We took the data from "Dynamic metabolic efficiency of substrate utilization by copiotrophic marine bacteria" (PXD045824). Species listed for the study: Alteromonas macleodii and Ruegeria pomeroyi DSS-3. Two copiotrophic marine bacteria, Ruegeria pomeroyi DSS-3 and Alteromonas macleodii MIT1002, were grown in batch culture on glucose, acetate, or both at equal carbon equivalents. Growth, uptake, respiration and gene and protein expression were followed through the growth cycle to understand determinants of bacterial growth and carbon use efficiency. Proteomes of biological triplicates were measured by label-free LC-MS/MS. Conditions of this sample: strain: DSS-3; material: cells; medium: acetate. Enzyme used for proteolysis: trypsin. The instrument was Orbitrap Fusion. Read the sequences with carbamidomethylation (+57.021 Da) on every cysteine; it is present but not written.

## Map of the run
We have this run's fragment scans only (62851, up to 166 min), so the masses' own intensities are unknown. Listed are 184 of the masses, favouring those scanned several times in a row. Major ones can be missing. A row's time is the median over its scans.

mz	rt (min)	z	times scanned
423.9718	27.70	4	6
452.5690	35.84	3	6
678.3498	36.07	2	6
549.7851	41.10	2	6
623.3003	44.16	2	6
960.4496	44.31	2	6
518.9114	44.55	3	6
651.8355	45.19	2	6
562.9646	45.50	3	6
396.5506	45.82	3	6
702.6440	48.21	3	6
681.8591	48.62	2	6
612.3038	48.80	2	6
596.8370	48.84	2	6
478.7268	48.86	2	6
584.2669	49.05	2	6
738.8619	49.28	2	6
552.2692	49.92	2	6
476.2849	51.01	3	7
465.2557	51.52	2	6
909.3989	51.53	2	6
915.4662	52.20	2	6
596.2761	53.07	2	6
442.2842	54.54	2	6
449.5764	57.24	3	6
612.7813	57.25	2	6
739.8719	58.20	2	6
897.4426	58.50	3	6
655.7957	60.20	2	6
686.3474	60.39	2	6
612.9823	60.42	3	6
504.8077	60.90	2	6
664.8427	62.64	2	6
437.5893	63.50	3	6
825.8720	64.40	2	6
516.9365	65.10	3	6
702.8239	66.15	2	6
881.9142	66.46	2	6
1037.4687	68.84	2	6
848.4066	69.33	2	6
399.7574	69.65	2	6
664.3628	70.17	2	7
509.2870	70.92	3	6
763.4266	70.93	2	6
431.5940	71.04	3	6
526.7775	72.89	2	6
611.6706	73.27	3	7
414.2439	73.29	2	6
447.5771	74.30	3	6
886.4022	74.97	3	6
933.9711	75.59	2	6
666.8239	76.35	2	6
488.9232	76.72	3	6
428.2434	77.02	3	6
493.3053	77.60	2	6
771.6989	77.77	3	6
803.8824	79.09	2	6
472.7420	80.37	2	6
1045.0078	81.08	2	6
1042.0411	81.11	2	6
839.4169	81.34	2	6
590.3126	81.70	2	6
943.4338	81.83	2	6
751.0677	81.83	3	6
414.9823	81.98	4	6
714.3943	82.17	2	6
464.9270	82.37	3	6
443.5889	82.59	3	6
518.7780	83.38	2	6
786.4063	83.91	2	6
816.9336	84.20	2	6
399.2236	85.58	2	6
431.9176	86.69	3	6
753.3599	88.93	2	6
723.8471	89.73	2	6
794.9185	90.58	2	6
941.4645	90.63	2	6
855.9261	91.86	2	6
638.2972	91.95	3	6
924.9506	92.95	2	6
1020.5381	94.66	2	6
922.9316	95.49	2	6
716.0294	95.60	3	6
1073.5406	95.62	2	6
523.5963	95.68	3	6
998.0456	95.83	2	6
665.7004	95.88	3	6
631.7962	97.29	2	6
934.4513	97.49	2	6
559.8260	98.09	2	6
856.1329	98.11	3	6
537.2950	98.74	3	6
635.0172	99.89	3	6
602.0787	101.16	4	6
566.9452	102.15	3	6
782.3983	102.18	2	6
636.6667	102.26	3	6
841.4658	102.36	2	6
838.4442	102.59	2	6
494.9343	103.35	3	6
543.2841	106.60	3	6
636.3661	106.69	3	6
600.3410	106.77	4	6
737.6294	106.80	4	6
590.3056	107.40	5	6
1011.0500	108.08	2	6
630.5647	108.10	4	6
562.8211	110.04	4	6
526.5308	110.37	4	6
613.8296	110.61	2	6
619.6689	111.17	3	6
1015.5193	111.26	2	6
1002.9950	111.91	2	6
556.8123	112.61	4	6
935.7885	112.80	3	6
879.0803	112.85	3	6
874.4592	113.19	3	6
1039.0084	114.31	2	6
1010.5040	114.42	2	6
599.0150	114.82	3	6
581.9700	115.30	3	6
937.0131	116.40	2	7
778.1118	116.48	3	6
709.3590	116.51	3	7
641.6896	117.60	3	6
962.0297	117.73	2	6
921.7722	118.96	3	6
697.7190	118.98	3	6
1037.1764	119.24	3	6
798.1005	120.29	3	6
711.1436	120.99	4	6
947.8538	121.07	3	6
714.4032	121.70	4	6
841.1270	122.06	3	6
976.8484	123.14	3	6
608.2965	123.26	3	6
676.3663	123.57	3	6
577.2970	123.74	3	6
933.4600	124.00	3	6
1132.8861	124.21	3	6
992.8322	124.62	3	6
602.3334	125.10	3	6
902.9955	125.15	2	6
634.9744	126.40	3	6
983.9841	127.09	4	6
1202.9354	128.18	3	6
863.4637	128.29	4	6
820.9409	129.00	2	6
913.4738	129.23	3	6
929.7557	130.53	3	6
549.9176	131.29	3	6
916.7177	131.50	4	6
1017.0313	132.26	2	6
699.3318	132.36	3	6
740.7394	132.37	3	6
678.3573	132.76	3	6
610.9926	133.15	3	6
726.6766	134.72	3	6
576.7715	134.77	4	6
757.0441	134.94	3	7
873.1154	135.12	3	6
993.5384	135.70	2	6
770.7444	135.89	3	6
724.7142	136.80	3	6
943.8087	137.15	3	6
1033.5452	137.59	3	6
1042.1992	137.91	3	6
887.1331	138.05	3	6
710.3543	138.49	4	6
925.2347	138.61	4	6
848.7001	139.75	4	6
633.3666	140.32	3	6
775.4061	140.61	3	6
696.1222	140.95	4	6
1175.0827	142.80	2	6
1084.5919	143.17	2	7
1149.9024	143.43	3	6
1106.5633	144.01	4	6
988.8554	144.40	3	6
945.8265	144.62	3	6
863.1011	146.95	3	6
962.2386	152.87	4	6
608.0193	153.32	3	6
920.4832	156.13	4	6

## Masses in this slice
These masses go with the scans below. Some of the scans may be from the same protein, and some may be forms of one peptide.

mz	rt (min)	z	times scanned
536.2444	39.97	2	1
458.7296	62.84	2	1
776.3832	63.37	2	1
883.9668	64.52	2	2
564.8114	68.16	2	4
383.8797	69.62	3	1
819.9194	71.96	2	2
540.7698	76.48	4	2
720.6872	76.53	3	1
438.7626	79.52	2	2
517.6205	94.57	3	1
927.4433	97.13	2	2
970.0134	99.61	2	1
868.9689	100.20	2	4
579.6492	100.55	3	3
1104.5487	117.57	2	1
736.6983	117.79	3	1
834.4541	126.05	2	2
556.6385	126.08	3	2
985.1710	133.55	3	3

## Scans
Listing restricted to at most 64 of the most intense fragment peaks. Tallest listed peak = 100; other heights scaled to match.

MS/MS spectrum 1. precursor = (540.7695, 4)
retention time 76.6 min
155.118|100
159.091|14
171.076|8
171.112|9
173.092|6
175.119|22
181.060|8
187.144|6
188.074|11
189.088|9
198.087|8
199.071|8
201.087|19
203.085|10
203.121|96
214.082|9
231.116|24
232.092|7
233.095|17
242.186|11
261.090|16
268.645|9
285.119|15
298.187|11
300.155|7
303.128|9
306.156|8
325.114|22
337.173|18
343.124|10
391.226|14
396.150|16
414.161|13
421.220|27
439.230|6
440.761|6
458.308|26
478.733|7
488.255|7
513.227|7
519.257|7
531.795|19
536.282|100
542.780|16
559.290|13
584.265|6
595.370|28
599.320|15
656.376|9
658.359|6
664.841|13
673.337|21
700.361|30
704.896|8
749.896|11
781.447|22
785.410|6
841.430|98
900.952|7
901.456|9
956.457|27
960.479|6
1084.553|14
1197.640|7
Labelled peaks:
171.112,internal AV
175.119,y1
203.085,internal AM
203.121,a2
214.082,internal SGS-H2O
231.116,b2
232.092,internal SGS
233.095,internal ME-CO
242.186,internal LK
261.090,internal ME
268.645,y4^2
303.128,internal SGSA
306.156,internal PAH
337.173,y5^2
421.220,y7^2
439.230,y3
478.733,y8^2
488.255,internal MLKD
519.257,y4-NH3
536.282,y4
542.780,y9^2
599.320,y10^2
664.841,y11^2
673.337,y5
700.361,y12^2
749.896,y13^2
785.410,y14^2
841.430,y7
900.952,y17^2
901.456,y17^2 isotope
956.457,y8
1084.553,y9
1197.640,y10
Peptide matches:
#1 VMESGSAVAMLKDPAHPYTR (prob. 0.99)
Further peaks fit a co-eluting peptide: EAVWHGLIR, charge 2, m/z 540.80; its peaks: b2 201.087, b3 300.155, y4 458.308, y5 595.370, y6 781.447

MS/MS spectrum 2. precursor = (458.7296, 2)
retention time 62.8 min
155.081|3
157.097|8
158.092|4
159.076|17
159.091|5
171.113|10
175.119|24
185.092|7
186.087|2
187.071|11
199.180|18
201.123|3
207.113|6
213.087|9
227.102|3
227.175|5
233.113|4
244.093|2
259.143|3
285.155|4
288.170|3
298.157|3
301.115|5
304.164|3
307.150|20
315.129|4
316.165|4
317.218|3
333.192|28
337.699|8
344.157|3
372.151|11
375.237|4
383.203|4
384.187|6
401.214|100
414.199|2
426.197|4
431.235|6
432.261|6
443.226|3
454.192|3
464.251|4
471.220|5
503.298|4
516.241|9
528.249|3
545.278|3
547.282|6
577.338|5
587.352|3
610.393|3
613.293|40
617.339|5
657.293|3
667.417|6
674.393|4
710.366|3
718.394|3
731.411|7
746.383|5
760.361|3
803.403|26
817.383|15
Labelled peaks:
157.097,b2
158.092,y1-NH3
175.119,y1
185.092,internal PD-CO
213.087,internal PD
227.102,internal PE
304.164,b3
307.150,y5^2
383.203,b4-H2O
384.187,y3-NH3
401.214,b4
516.241,b5
613.293,b6
760.361,y6
817.383,y7
Peptide matches:
#1 VGFPDPER (prob. 0.99)
Further peaks fit a co-eluting peptide: LGENAVWK, charge 2, m/z 458.75; its peaks: b2 171.113, y2 333.192, b4 414.199, y3 432.261, y4 503.298, y5 617.339, y6 746.383, y7 803.403

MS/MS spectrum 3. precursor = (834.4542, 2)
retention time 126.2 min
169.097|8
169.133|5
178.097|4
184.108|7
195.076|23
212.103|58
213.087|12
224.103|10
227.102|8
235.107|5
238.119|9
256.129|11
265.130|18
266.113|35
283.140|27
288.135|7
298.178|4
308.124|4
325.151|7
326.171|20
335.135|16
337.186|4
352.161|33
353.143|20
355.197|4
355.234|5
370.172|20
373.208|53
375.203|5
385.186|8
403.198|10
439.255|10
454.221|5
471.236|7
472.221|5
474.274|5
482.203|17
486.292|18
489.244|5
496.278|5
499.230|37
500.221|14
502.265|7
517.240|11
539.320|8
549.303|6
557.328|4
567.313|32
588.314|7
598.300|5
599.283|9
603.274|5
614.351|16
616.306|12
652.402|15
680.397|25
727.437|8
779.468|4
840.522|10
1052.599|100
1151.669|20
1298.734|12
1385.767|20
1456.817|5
Labelled peaks:
169.097,internal PA
184.108,a2
195.076,b2-NH3
212.103,b2
213.087,internal PD
227.102,internal PE
235.107,internal SF
238.119,internal PAS-H2O
256.129,internal PAS
265.130,b3-H2O
266.113,b3-NH3
283.140,b3
326.171,internal PDI
352.161,b4-H2O
353.143,b4-NH3
355.197,y3-H2O
355.234,internal ILGA
370.172,b4
373.208,y3
403.198,internal PASF
439.255,internal PDIL
486.292,y4
489.244,a5
496.278,internal PDILG
499.230,b5-H2O
502.265,internal PASFV
517.240,b5
539.320,y5-H2O
557.328,y5
567.313,internal PDILGA
588.314,a6
598.300,b6-H2O
599.283,b6-NH3
614.351,y6
616.306,b6
727.437,y7
840.522,y8
1052.599,y10
1151.669,y11
1298.734,y12
1385.767,y13
1456.817,y14
Peptide matches:
#1 NPASFVPDILGALPEK (prob. 0.99)

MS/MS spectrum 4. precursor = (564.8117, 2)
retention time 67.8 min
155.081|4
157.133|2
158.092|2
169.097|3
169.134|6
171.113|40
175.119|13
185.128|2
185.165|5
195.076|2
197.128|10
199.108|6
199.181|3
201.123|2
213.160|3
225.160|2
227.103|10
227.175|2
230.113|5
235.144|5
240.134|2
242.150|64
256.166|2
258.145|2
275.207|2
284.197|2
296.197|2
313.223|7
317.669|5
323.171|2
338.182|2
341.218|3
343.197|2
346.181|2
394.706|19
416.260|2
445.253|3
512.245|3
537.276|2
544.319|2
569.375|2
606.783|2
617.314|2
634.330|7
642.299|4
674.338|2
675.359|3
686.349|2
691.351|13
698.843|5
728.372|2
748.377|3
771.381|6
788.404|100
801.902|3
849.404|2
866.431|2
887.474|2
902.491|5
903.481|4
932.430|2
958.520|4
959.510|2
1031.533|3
Labelled peaks:
155.081,internal PG
157.133,internal IA-CO
158.092,y1-NH3
169.097,internal PA
169.134,internal VP-CO
171.113,b2
175.119,y1
185.128,internal IA
197.128,internal VP
242.150,b3
284.197,internal IAV
313.223,a4
317.669,y5^2
323.171,internal PGPA
338.182,y2
341.218,b4
346.181,y6^2
394.706,y7^2
537.276,y4
634.330,y5
691.351,y6
771.381,y7-NH3
788.404,y7
887.474,y8
Peptide matches:
#1 GIAVPGPAQYR (prob. 0.99)

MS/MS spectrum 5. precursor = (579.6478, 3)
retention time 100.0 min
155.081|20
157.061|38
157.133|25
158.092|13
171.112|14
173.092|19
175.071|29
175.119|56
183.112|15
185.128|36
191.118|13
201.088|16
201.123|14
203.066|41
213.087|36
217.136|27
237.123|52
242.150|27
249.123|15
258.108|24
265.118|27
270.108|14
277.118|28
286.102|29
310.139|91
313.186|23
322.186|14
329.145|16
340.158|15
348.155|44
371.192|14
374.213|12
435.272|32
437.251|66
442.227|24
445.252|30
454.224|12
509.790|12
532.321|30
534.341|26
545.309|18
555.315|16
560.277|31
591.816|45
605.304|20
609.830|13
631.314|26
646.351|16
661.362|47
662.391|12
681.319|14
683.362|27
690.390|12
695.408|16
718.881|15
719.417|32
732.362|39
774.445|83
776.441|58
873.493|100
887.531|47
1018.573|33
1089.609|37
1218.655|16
Labelled peaks:
157.133,a2
158.092,y1-NH3
175.119,y1
185.128,b2
242.150,internal ALG
258.108,internal GAE
270.108,internal DPG
310.139,internal PPD
313.186,internal ALGA
322.186,y2
371.192,internal LGAE
435.272,y3
437.251,y8^2
534.341,y4
555.315,b6
591.816,y11^2
662.391,y5
719.417,y6
776.441,y7
873.493,y8
Peptide matches:
#1 IALGAEPPDPGGQVLFR (prob. 0.99)
Further peaks fit a co-eluting peptide: SDTAFEAMILETQRK, charge 3, m/z 580.63; its peaks: b2 203.066, y4 532.321, y5 661.362, y6 774.445, y7 887.531, y8 1018.573, y9 1089.609, y10 1218.655

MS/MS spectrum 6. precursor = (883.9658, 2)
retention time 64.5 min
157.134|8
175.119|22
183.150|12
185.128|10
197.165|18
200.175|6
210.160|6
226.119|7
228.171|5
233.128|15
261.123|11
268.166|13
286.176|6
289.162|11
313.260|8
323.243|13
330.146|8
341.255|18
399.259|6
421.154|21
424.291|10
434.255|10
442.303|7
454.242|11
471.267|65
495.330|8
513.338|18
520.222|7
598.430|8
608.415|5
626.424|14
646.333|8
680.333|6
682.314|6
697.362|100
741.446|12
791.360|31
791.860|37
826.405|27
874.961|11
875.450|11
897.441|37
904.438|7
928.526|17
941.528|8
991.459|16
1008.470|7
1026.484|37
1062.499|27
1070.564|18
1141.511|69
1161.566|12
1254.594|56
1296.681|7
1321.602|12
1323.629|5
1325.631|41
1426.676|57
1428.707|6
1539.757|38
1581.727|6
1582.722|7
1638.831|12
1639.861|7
Labelled peaks:
157.134,internal AL-CO
175.119,y1
185.128,internal AL
200.175,a2
210.160,b2-H2O
226.119,internal PQ
228.171,b2
268.166,internal LTA-H2O
286.176,internal LTA
313.260,a3
323.243,b3-H2O
341.255,b3
399.259,internal LTAL
424.291,b4-H2O
442.303,b4
454.242,y4-NH3
471.267,y4
495.330,b5-H2O
513.338,b5
598.430,a6
608.415,b6-H2O
626.424,b6
680.333,y6-NH3
697.362,y6
741.446,b7
826.405,y7
874.961,precursor-H2O^2
875.450,precursor-NH3^2
897.441,y8
941.528,b9
1008.470,y9-H2O
1026.484,y9
1070.564,b10
1141.511,y10
1254.594,y11
1325.631,y12
1426.676,y13
1539.757,y14
1638.831,y15
Peptide matches:
#1 KVLTALDEAEPEPQAR (prob. 0.99)

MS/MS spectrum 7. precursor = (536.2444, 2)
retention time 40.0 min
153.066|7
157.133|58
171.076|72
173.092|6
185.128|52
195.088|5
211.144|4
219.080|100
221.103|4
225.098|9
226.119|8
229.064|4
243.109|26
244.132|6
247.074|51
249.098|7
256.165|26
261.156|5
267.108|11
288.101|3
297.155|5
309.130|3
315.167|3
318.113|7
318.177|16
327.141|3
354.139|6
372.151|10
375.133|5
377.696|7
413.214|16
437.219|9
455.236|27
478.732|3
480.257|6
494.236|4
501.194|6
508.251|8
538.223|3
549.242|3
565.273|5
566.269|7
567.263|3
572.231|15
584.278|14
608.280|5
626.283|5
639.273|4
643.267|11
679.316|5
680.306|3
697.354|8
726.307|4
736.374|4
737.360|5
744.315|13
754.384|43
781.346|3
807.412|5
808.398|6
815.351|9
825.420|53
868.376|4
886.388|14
Labelled peaks:
195.088,internal HG
219.080,a2
229.064,b2-H2O
244.132,y2-NH3
247.074,b2
249.098,internal EH-H2O
261.156,y2
267.108,internal EH
309.130,internal HGN
318.113,b3
318.177,y3
375.133,b4
377.696,y7^2
413.214,y8^2
455.236,y4
478.732,y9^2
566.269,y5-H2O
584.278,y5
736.374,y7-H2O
737.360,y7-NH3
754.384,y7
807.412,y8-H2O
808.398,y8-NH3
825.420,y8
Peptide matches:
#1 DMAGLEHGNK (prob. 0.90)
Further peaks fit a co-eluting peptide: ALAATAAEEHS, charge 2, m/z 535.76; its peaks: b2 185.128, y2 243.109, b3 256.165, y3 372.151, y4 501.194, y5 572.231, y6 643.267, y7 744.315, y8 815.351, y9 886.388

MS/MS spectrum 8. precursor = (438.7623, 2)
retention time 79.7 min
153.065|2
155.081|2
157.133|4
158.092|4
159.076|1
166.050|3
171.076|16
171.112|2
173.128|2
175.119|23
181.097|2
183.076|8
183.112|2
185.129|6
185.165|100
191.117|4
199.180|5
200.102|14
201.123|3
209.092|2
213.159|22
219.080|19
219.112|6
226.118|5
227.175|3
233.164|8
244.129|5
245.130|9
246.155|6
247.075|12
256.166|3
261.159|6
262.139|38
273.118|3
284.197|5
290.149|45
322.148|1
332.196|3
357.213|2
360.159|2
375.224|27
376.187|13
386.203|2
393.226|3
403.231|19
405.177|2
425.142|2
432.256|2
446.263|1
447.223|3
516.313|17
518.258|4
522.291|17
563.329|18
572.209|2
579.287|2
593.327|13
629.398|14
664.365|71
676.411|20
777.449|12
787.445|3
Labelled peaks:
157.133,internal IA-CO
185.129,internal IA
185.165,a2
191.117,internal AF-CO
213.159,b2
219.112,internal AF
233.164,internal FL-CO
244.129,y2-H2O
256.166,internal IAA
261.159,internal FL
262.139,y2
284.197,b3
290.149,internal AAF
332.196,internal AFL
357.213,y3-H2O
375.224,y3
376.187,internal FLD
403.231,internal IAAF
447.223,internal AFLD
522.291,y4
593.327,y5
664.365,y6
777.449,y7
Peptide matches:
#1 VIAAFLDK (prob. 0.99)

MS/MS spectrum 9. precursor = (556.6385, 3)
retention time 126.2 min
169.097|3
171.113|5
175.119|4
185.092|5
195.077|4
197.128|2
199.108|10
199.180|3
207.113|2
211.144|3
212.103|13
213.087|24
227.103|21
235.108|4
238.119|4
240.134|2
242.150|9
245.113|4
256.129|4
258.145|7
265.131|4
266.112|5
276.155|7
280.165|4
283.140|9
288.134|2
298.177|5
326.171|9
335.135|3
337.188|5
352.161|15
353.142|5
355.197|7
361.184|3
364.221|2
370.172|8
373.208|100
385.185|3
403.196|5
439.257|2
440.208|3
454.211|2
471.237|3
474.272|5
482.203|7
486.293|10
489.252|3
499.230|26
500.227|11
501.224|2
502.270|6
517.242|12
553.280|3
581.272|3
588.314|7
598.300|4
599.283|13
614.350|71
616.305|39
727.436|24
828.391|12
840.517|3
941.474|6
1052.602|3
The same neutral mass as scan 3, at another charge and at about the same time. Shared peaks include that scan's b5, b6, y3, y4, y6, y7, y8 and y10.
Labelled peaks:
169.097,internal PA
171.113,internal LG
185.092,internal PD-CO
195.077,b2-NH3
197.128,internal VP
199.108,internal PE-CO
207.113,internal SF-CO
211.144,internal LP
212.103,b2
213.087,internal PD
227.103,internal PE
235.108,internal SF
238.119,internal PAS-H2O
242.150,internal LGA
256.129,internal PAS
258.145,y2-H2O
265.131,b3-H2O
266.112,b3-NH3
276.155,y2
283.140,b3
326.171,internal PDI
352.161,b4-H2O
353.142,b4-NH3
355.197,y3-H2O
364.221,y7^2
370.172,b4
373.208,y3
403.196,internal PASF
439.257,internal PDIL
486.293,y4
499.230,b5-H2O
502.270,internal PASFV
517.242,b5
588.314,a6
598.300,b6-H2O
599.283,b6-NH3
614.350,y6
616.305,b6
727.436,y7
828.391,b8
840.517,y8
941.474,b9
1052.602,y10
Peptide matches:
#1 NPASFVPDILGALPEK (prob. 0.99)

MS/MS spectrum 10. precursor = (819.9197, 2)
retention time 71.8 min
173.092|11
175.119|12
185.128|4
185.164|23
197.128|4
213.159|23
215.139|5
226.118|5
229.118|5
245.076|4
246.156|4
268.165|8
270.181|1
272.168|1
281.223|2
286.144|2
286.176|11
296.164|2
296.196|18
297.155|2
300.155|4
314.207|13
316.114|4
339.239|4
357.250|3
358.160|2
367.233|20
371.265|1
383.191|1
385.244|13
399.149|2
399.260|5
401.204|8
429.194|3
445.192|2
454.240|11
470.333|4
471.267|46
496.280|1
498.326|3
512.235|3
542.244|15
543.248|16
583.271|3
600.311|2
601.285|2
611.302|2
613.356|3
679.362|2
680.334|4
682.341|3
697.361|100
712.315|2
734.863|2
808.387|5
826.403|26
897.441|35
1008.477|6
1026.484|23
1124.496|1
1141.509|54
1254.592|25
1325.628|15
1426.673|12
Relative to scan 6, the neutral mass is about 128.09 Da lighter. Recurring here: that scan's y6, y7, y8, y9, y10, y11, y12 and y13. Shifted by that mass: scan 6's b3 to 213.159 (b2 here), b4 to 314.207 (b3 here), b5 to 385.244 (b4 here), b6 to 498.326 (b5 here), b7 to 613.356 (b6 here).
Labelled peaks:
173.092,internal TA
175.119,y1
185.128,internal AL
185.164,a2
197.128,internal LT-H2O
213.159,b2
215.139,internal LT
226.118,internal PQ
229.118,internal LD
245.076,internal DE
246.156,y2
268.165,internal LTA-H2O
286.176,internal LTA
296.196,b3-H2O
297.155,internal PQA
300.155,internal ALD
314.207,b3
316.114,internal DEA
357.250,a4
358.160,internal LDE
367.233,b4-H2O
385.244,b4
399.260,internal LTAL
401.204,internal TALD
429.194,internal ALDE
454.240,y4-NH3
470.333,a5
471.267,y4
498.326,b5
600.311,y5
613.356,b6
680.334,y6-NH3
697.361,y6
808.387,y7-H2O
826.403,y7
897.441,y8
1008.477,y9-H2O
1026.484,y9
1141.509,y10
1254.592,y11
1325.628,y12
1426.673,y13
Peptide matches:
#1 VLTALDEAEPEPQAR (prob. 0.99)

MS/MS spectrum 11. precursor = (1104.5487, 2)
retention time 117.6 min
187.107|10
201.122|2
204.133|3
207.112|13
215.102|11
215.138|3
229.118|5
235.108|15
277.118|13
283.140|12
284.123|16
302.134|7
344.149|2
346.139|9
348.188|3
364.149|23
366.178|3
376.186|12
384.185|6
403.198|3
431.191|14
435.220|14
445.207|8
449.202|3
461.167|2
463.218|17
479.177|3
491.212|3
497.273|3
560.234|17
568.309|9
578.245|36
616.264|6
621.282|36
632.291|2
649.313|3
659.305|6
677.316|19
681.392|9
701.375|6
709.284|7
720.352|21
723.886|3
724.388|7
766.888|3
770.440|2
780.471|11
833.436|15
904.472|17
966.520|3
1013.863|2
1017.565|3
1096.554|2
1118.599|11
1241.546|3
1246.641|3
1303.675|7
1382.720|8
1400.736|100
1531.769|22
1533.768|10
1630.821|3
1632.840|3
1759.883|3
Labelled peaks:
187.107,a2
201.122,internal EV-CO
204.133,y2
207.112,internal SF-CO
215.102,b2
215.138,internal TL
229.118,internal EV
235.108,internal SF
277.118,internal FE
283.140,internal PGQ
284.123,b3-H2O
302.134,b3
346.139,internal SFE-H2O
348.188,y4
364.149,internal SFE
376.186,internal FEV
384.185,internal PGQT
431.191,b4-H2O
435.220,y5
449.202,b4
463.218,internal VSFE
497.273,internal PGQTL
560.234,b5-H2O
568.309,internal PGQTLA
578.245,b5
621.282,y7
649.313,a6
659.305,b6-H2O
677.316,b6
720.352,y8
833.436,y9
904.472,y10
1017.565,y11
1118.599,y12
1303.675,y14
1382.720,y15-H2O
1400.736,y15
1531.769,y16
1759.883,y18
Peptide matches:
#1 DVSFEVMPGQTLALVGESGSGK (prob. 0.99)

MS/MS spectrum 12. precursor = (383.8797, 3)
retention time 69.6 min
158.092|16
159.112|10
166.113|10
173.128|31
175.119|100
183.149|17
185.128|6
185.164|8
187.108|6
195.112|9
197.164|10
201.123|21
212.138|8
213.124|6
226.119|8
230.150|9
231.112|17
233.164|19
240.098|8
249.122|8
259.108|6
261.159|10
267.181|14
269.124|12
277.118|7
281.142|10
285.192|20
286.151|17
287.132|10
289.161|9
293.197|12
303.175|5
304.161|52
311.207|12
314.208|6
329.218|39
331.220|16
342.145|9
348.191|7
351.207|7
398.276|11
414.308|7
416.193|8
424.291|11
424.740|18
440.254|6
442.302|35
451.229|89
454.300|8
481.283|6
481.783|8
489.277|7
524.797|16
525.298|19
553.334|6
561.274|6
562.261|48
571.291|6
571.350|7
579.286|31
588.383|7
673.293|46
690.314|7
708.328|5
Labelled peaks:
158.092,y1-NH3
173.128,internal TV-CO
175.119,y1
201.123,internal TV
212.138,b2-H2O
213.124,b2-NH3
226.119,y3^2
230.150,b2
249.122,internal FE-CO
259.108,internal FE-H2O
277.118,internal FE
281.142,y4-H2O^2
286.151,y2-H2O
287.132,y2-NH3
304.161,y2
311.207,b3-H2O
314.208,internal TVL
329.218,b3
414.308,a4
424.291,b4-H2O
442.302,b4
451.229,y3
553.334,b5-H2O
561.274,y4-H2O
562.261,y4-NH3
571.350,b5
579.286,y4
690.314,y5-H2O
708.328,y5
Peptide matches:
#1 KTVLEQFER (prob. 0.99)

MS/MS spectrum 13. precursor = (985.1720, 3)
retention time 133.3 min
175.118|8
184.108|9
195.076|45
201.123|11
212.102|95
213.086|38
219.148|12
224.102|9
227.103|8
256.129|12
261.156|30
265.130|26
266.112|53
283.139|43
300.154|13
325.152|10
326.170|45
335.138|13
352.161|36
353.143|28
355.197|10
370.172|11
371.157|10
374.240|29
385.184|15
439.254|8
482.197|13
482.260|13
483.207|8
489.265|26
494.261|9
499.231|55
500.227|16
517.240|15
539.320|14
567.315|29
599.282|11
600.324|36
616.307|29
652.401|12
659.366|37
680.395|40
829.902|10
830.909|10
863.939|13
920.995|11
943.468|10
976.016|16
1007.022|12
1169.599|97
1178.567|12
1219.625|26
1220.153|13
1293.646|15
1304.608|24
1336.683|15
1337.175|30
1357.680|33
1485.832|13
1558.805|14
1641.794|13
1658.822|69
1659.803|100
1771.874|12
Compared with scan 3, the neutral mass is about 1285.60 Da heavier. Shared peaks include that scan's b2, b3, b4, b5 and b6. Shifted by that mass: that scan's y3 to 1658.822 (y16 here), y4 to 1771.874 (y17 here).
Labelled peaks:
184.108,a2
195.076,b2-NH3
212.102,b2
213.086,internal PD
227.103,internal PE
256.129,internal PAS
261.156,y2
265.130,b3-H2O
266.112,b3-NH3
283.139,b3
326.170,internal PDI
352.161,b4-H2O
353.143,b4-NH3
355.197,internal PEK
370.172,b4
374.240,y3
439.254,internal PDIL
489.265,y4
499.231,b5-H2O
517.240,b5
567.315,internal PDILGA
599.282,b6-NH3
616.307,b6
659.366,y6
829.902,y16^2
1007.022,y20^2
1169.599,y23^2
1304.608,y13
1641.794,y16-NH3
1658.822,y16
1771.874,y17
Peptide matches:
#1 NPASFVPDILGALPEKGAAEAMDGIDLNK (prob. 0.90)

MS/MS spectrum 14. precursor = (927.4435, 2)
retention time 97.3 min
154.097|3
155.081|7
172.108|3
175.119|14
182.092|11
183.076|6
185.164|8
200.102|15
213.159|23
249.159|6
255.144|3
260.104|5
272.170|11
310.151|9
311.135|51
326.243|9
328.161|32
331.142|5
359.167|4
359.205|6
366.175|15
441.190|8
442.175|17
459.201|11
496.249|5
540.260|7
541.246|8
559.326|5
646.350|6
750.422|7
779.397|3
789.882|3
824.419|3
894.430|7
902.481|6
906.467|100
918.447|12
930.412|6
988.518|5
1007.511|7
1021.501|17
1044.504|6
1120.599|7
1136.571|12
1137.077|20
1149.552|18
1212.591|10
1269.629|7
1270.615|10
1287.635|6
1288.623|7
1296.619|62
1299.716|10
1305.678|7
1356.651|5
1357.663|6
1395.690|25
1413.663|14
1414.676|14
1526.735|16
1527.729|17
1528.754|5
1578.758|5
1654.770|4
Labelled peaks:
172.108,a2
175.119,y1
182.092,b2-H2O
183.076,b2-NH3
200.102,b2
255.144,y2-NH3
260.104,internal QM
272.170,y2
310.151,b3-H2O
311.135,b3-NH3
328.161,b3
331.142,internal AQM
359.205,y3
441.190,b4-H2O
442.175,b4-NH3
459.201,b4
540.260,b5-H2O
541.246,b5-NH3
646.350,y6
906.467,y8
918.447,precursor-H2O^2
930.412,b8-H2O
1021.501,y9
1149.552,y10
1296.619,y11
1395.690,y12
1526.735,y13
1527.729,y13 isotope
Peptide matches:
#1 QAQMVFQDPYSSLSPR (prob. 0.99)
Further peaks fit a co-eluting peptide: VLIIGSGPAGYTAGVYASR, charge 2, m/z 926.50; its peaks: b2 213.159, b3 326.243, y4 496.249, y10 1044.504, y13 1269.629, y14 1356.651

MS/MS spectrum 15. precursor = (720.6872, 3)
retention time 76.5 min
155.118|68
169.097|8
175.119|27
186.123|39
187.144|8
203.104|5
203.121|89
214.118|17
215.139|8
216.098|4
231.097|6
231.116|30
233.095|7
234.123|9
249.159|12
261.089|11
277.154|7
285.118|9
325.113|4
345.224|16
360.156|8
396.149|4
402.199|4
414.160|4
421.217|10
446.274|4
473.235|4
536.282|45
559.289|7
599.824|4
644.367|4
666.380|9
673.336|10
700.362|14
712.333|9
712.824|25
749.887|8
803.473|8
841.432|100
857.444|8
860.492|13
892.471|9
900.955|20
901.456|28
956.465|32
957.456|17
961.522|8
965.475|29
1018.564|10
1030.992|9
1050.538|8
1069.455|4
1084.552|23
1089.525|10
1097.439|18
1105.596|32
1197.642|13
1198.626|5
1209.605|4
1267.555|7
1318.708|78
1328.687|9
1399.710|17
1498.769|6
Same neutral mass as scan 1, in a different charge state and at about the same time. Shared peaks include scan 1's y7, y7^2, y8, y9, y10, y12^2, y13^2 and y17^2.
Labelled peaks:
169.097,internal PA
175.119,y1
203.121,a2
216.098,internal GSA
231.116,b2
233.095,internal ME-CO
261.089,internal ME
360.156,b3
421.217,y7^2
536.282,y4
673.336,y5
700.362,y12^2
749.887,y13^2
841.432,y7
857.444,y16^2
900.955,y17^2
901.456,y17^2 isotope
956.465,y8
965.475,y18^2
1030.992,y19^2
1084.552,y9
1197.642,y10
1328.687,y11
1399.710,y12
1498.769,y13
Peptide matches:
#1 VMESGSAVAMLKDPAHPYTR (prob. 0.99)

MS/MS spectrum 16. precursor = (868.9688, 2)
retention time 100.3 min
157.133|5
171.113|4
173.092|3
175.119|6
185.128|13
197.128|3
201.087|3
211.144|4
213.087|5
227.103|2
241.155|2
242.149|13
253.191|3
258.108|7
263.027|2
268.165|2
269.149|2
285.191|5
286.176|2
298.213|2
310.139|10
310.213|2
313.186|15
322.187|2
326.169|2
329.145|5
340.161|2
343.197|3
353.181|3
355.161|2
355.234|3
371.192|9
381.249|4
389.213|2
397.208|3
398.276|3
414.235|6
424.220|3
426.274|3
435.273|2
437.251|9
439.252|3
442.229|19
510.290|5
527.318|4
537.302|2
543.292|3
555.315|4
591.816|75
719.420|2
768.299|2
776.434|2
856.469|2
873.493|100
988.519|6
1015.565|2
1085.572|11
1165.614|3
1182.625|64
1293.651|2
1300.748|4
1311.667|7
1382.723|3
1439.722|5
The same neutral mass as scan 5, in a different charge state and at about the same time. Recurring here: scan 5's y1, y2, y3, y6, y7, y8, y8^2 and y11^2.
Labelled peaks:
157.133,a2
171.113,internal LG
173.092,internal AE-CO
175.119,y1
185.128,b2
201.087,internal AE
213.087,internal PD
227.103,internal EP
242.149,internal ALG
258.108,internal GAE
298.213,b3
310.139,internal PPD
313.186,internal ALGA
322.187,y2
340.161,internal PGGQ
355.161,internal GAEP
355.234,b4
371.192,internal LGAE
398.276,a5
426.274,b5
435.273,y3
437.251,y8^2
527.318,a6
537.302,b6-H2O
543.292,y10^2
555.315,b6
591.816,y11^2
719.420,y6
776.434,y7
856.469,y8-NH3
873.493,y8
988.519,y9
1085.572,y10
1182.625,y11
1293.651,y12-H2O
1311.667,y12
1439.722,y14
Peptide matches:
#1 IALGAEPPDPGGQVLFR (prob. 0.99)

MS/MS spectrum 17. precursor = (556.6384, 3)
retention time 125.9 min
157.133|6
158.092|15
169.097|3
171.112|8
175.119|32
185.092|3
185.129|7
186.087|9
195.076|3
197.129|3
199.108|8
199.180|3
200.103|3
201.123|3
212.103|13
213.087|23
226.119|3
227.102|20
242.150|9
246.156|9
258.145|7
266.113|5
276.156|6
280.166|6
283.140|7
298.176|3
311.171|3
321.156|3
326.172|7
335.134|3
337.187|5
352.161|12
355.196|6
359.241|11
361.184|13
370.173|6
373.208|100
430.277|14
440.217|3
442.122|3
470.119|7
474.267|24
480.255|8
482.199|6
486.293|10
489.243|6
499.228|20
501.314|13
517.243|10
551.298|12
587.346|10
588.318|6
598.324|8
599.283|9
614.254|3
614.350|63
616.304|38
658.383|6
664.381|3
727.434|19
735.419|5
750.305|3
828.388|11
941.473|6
Same precursor as scan 9 and at about the same time. Recurring here: scan 9's b6, b8, b9, y2, y3, y4, y6 and y7.
Labelled peaks:
157.133,internal AL-CO
169.097,internal PA
171.112,internal LG
185.092,internal PD-CO
185.129,internal AL
195.076,b2-NH3
197.129,internal VP
199.108,internal PE-CO
212.103,b2
213.087,internal PD
227.102,internal PE
242.150,internal LGA
258.145,y2-H2O
266.113,b3-NH3
276.156,y2
283.140,b3
326.172,internal PDI
352.161,b4-H2O
355.196,y3-H2O
370.173,b4
373.208,y3
486.293,y4
489.243,a5
499.228,b5-H2O
517.243,b5
588.318,a6
599.283,b6-NH3
614.350,y6
616.304,b6
727.434,y7
828.388,b8
941.473,b9
Peptide matches:
#1 NPASFVPDILGALPEK (prob. 0.99)

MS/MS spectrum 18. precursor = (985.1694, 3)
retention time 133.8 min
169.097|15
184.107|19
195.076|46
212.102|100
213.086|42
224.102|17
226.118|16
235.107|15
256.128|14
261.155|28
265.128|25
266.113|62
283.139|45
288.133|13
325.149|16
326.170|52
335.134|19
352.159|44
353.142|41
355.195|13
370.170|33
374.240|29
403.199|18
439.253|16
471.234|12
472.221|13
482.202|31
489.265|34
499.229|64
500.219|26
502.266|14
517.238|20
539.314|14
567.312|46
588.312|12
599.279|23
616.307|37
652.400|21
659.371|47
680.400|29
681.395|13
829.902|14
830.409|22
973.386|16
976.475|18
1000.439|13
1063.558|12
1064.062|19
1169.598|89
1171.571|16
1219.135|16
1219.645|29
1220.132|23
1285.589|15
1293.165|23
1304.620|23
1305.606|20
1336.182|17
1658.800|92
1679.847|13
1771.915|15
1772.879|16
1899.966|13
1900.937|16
Same precursor as scan 13. Recurring here: scan 13's y2, y3, y4, y6, y13, y16, y16^2 and y23^2.
Labelled peaks:
169.097,internal PA
184.107,a2
195.076,b2-NH3
212.102,b2
213.086,internal PD
235.107,internal SF
256.128,internal PAS
261.155,y2
265.128,b3-H2O
266.113,b3-NH3
283.139,b3
326.170,internal PDI
352.159,b4-H2O
353.142,b4-NH3
355.195,internal PEK
370.170,b4
374.240,y3
403.199,internal PASF
439.253,internal PDIL
489.265,y4
499.229,b5-H2O
502.266,internal PASFV
517.238,b5
567.312,internal PDILGA
588.312,a6
599.279,b6-NH3
616.307,b6
659.371,y6
829.902,y16^2
830.409,y16^2 isotope
976.475,y9
1063.558,y21^2
1064.062,y21^2 isotope
1169.598,y23^2
1219.135,y24^2
1219.645,y24^2 isotope
1304.620,y13
1336.182,y26^2
1658.800,y16
Peptide matches:
#1 NPASFVPDILGALPEKGAAEAMDGIDLNK (prob. 0.99)

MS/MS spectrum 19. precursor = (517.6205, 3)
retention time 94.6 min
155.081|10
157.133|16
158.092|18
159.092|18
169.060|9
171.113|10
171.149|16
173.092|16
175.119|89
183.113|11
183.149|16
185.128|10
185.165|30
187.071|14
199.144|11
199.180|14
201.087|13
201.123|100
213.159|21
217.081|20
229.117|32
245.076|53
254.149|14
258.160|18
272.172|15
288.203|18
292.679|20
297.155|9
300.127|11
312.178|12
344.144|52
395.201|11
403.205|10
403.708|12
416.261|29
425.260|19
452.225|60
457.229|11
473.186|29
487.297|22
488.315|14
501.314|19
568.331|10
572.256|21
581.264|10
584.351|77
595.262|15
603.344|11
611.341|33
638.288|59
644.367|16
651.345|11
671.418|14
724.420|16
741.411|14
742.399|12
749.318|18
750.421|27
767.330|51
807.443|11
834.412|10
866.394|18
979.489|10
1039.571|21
Labelled peaks:
158.092,y1-NH3
159.092,Imm-W
171.113,b2
175.119,y1
312.178,y2
395.201,b4-H2O
425.260,y3
611.341,y4
724.420,y5
1039.571,y8
Peptide matches:
#1 IGNQVSEVLWLHR (prob. 0.99)
Further peaks fit a co-eluting peptide: DIDEVLVEGEGGYR, charge 3, m/z 517.58; its peaks: b2 229.117, b3 344.144, y4 452.225, b4 473.186, b5 572.256, y5 581.264, y6 638.288, y7 767.330, y8 866.394, y9 979.489

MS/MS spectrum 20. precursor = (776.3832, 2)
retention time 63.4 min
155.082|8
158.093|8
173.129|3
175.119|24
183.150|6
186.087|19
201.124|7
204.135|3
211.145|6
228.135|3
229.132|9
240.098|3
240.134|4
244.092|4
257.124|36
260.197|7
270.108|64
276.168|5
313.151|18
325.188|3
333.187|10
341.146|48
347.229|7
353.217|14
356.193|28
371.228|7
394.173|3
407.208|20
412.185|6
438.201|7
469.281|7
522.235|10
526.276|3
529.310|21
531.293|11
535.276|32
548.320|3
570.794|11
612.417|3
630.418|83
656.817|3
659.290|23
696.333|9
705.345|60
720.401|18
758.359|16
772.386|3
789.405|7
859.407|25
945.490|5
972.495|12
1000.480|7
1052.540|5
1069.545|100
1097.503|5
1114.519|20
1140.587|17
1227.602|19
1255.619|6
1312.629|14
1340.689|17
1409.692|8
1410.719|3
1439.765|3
Labelled peaks:
155.082,internal PG
158.093,y1-NH3
173.129,internal TV-CO
175.119,y1
183.150,internal PL-CO
201.124,internal TV
211.145,internal PL
240.134,b3
244.092,internal GDA
270.108,internal PGD
276.168,y2
341.146,internal APGD
394.173,b5-H2O
407.208,y3
412.185,b5
438.201,internal PGDAP
522.235,y4
526.276,y9-H2O^2
535.276,y9^2
548.320,internal PLTVH
570.794,y10^2
656.817,y12^2
659.290,y5
696.333,y13-H2O^2
705.345,y13^2
758.359,y6
859.407,y7
972.495,y8
1069.545,y9
1140.587,y10
1255.619,y11
1312.629,y12
1409.692,y13
Peptide matches:
#1 AAPGDAPLTVHDMTR (prob. 0.99)

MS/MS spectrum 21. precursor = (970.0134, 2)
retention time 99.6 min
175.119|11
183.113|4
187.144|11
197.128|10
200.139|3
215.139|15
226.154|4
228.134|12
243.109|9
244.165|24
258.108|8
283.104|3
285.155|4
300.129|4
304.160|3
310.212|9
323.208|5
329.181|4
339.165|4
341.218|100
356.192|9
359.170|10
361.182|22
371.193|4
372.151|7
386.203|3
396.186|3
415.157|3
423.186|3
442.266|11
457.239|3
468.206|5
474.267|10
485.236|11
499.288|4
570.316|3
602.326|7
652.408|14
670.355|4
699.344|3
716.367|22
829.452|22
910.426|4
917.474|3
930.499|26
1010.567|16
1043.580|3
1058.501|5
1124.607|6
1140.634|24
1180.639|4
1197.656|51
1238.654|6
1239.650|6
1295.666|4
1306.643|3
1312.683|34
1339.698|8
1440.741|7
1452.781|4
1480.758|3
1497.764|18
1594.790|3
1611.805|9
Labelled peaks:
175.119,y1
187.144,a2
197.128,b2-H2O
200.139,internal LN-CO
215.139,b2
228.134,internal LN
243.109,internal NQ
285.155,internal LNG
300.129,internal NGQ
304.160,y2
310.212,b3-H2O
329.181,internal TLN
356.192,internal LNQ
361.182,y3
386.203,internal TLNG
415.157,internal NGQD
442.266,b4
457.239,y4-NH3
474.267,y4
499.288,b5
602.326,y5
699.344,y6-NH3
716.367,y6
829.452,y7
930.499,y8
1043.580,y9
1140.634,y10
1180.639,y11-NH3
1197.656,y11
1295.666,y12-NH3
1312.683,y12
1440.741,y13
1497.764,y14
1594.790,y15-NH3
1611.805,y15
Peptide matches:
#1 ITLNGQDGPLTLNQLGER (prob. 0.99)

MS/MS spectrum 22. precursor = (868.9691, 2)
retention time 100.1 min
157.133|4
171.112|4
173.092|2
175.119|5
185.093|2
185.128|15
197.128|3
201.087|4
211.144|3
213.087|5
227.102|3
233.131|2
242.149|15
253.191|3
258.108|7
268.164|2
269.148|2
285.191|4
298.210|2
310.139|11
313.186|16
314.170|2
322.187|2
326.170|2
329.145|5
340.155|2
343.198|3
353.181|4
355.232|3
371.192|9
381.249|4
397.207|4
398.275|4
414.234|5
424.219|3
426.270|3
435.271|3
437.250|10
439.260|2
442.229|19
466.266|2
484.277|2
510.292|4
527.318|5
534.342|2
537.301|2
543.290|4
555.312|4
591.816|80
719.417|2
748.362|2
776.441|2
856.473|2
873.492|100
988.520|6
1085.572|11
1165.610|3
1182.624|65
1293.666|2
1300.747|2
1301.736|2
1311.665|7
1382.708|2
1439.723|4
The same precursor as scan 16 and at about the same time. Shared peaks include that scan's y8^2, y9, y10, y10^2, y11, y11^2, y12 and y14.
Labelled peaks:
157.133,a2
171.112,internal LG
173.092,internal AE-CO
175.119,y1
185.093,internal PD-CO
185.128,b2
201.087,internal AE
213.087,internal PD
227.102,internal EP
242.149,internal ALG
258.108,internal GAE
298.210,b3
310.139,internal PPD
313.186,internal ALGA
322.187,y2
355.232,b4
371.192,internal LGAE
398.275,a5
426.270,b5
435.271,y3
437.250,y8^2
527.318,a6
534.342,y4
537.301,b6-H2O
543.290,y10^2
555.312,b6
591.816,y11^2
719.417,y6
776.441,y7
856.473,y8-NH3
873.492,y8
988.520,y9
1085.572,y10
1182.624,y11
1293.666,y12-H2O
1311.665,y12
1382.708,y13
1439.723,y14
Peptide matches:
#1 IALGAEPPDPGGQVLFR (prob. 0.99)

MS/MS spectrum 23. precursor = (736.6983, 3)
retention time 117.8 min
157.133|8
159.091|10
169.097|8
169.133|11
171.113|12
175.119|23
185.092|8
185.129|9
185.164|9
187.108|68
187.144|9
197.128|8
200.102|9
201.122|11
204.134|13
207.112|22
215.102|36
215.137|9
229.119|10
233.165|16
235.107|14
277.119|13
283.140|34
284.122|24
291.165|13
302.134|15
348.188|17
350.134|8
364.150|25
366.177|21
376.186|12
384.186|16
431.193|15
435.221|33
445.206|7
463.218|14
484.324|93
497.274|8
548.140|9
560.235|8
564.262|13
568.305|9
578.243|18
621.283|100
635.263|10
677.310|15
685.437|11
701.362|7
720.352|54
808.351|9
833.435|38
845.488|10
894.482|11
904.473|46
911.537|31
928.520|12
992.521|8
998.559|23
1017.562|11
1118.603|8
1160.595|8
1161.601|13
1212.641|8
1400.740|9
Same neutral mass as scan 11, at another charge and at about the same time. Shared peaks include scan 11's y5, y7, y8, y9, y10, y11, y12 and y15.
Labelled peaks:
157.133,internal LA-CO
185.129,internal LA
187.108,a2
201.122,internal EV-CO
204.134,y2
207.112,internal SF-CO
215.102,b2
229.119,internal EV
235.107,internal SF
277.119,internal FE
283.140,internal PGQ
284.122,b3-H2O
291.165,y3
302.134,b3
348.188,y4
364.150,internal SFE
376.186,internal FEV
384.186,internal PGQT
431.193,b4-H2O
435.221,y5
463.218,internal VSFE
497.274,internal PGQTL
560.235,b5-H2O
564.262,y6
568.305,internal PGQTLA
578.243,b5
621.283,y7
677.310,b6
720.352,y8
808.351,b7
833.435,y9
904.473,y10
1017.562,y11
1118.603,y12
1400.740,y15
Peptide matches:
#1 DVSFEVMPGQTLALVGESGSGK (prob. 0.99)

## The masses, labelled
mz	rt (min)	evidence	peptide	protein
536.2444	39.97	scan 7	DMAGLEHGNK	Uncharacterized protein (Q5LUL9)
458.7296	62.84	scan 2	VGFPDPER	ABC transporter (V5UZC4)
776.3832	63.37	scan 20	AAPGDAPLTVHDMTR	ABC transporter (V5UZC4)
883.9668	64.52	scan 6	KVLTALDEAEPEPQAR	Uncharacterized protein (Q5LUL9)
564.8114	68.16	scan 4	GIAVPGPAQYR	Uncharacterized protein (Q5LUL9)
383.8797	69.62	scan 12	KTVLEQFER	ABC transporter (V5UZC4)
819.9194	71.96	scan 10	VLTALDEAEPEPQAR	Uncharacterized protein (Q5LUL9)
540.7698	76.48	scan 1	VMESGSAVAMLKDPAHPYTR	ABC transporter (V5UZC4)
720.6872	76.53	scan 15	VMESGSAVAMLKDPAHPYTR	ABC transporter (V5UZC4)
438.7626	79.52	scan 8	VIAAFLDK	Uncharacterized protein (Q5LUL9)
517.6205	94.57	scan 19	IGNQVSEVLWLHR	ABC transporter (V5UZC4)
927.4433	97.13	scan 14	QAQMVFQDPYSSLSPR	ABC transporter (V5UZC4)
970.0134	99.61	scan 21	ITLNGQDGPLTLNQLGER	ABC transporter (V5UZC4)
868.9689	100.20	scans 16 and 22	IALGAEPPDPGGQVLFR	ABC transporter (V5UZC4)
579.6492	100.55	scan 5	IALGAEPPDPGGQVLFR	ABC transporter (V5UZC4)
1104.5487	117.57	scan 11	DVSFEVMPGQTLALVGESGSGK	ABC transporter (V5UZC4)
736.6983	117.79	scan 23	DVSFEVMPGQTLALVGESGSGK	ABC transporter (V5UZC4)
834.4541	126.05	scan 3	NPASFVPDILGALPEK	Uncharacterized protein (Q5LUL9)
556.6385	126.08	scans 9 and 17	NPASFVPDILGALPEK	Uncharacterized protein (Q5LUL9)
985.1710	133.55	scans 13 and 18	NPASFVPDILGALPEKGAAEAMDGIDLNK	Uncharacterized protein (Q5LUL9)

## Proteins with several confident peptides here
- Scans 1, 2, 5, 11, 12, 14, 15, 16, 19, 20, 21, 22 and 23: 9 peptides of ABC transporter (SPO0561, V5UZC4). These scans cover residues 23-44, 66-83, 110-122, 131-147, 234-253, 334-365 and 374-389 of its 590 residues.
- Scans 3, 4, 6, 7, 8, 9, 10, 13, 17 and 18: 7 peptides of Uncharacterized protein (SPO1034, Q5LUL9). These scans cover residues 32-42, 47-62, 126-154, 191-200 and 238-245 of its 291 residues.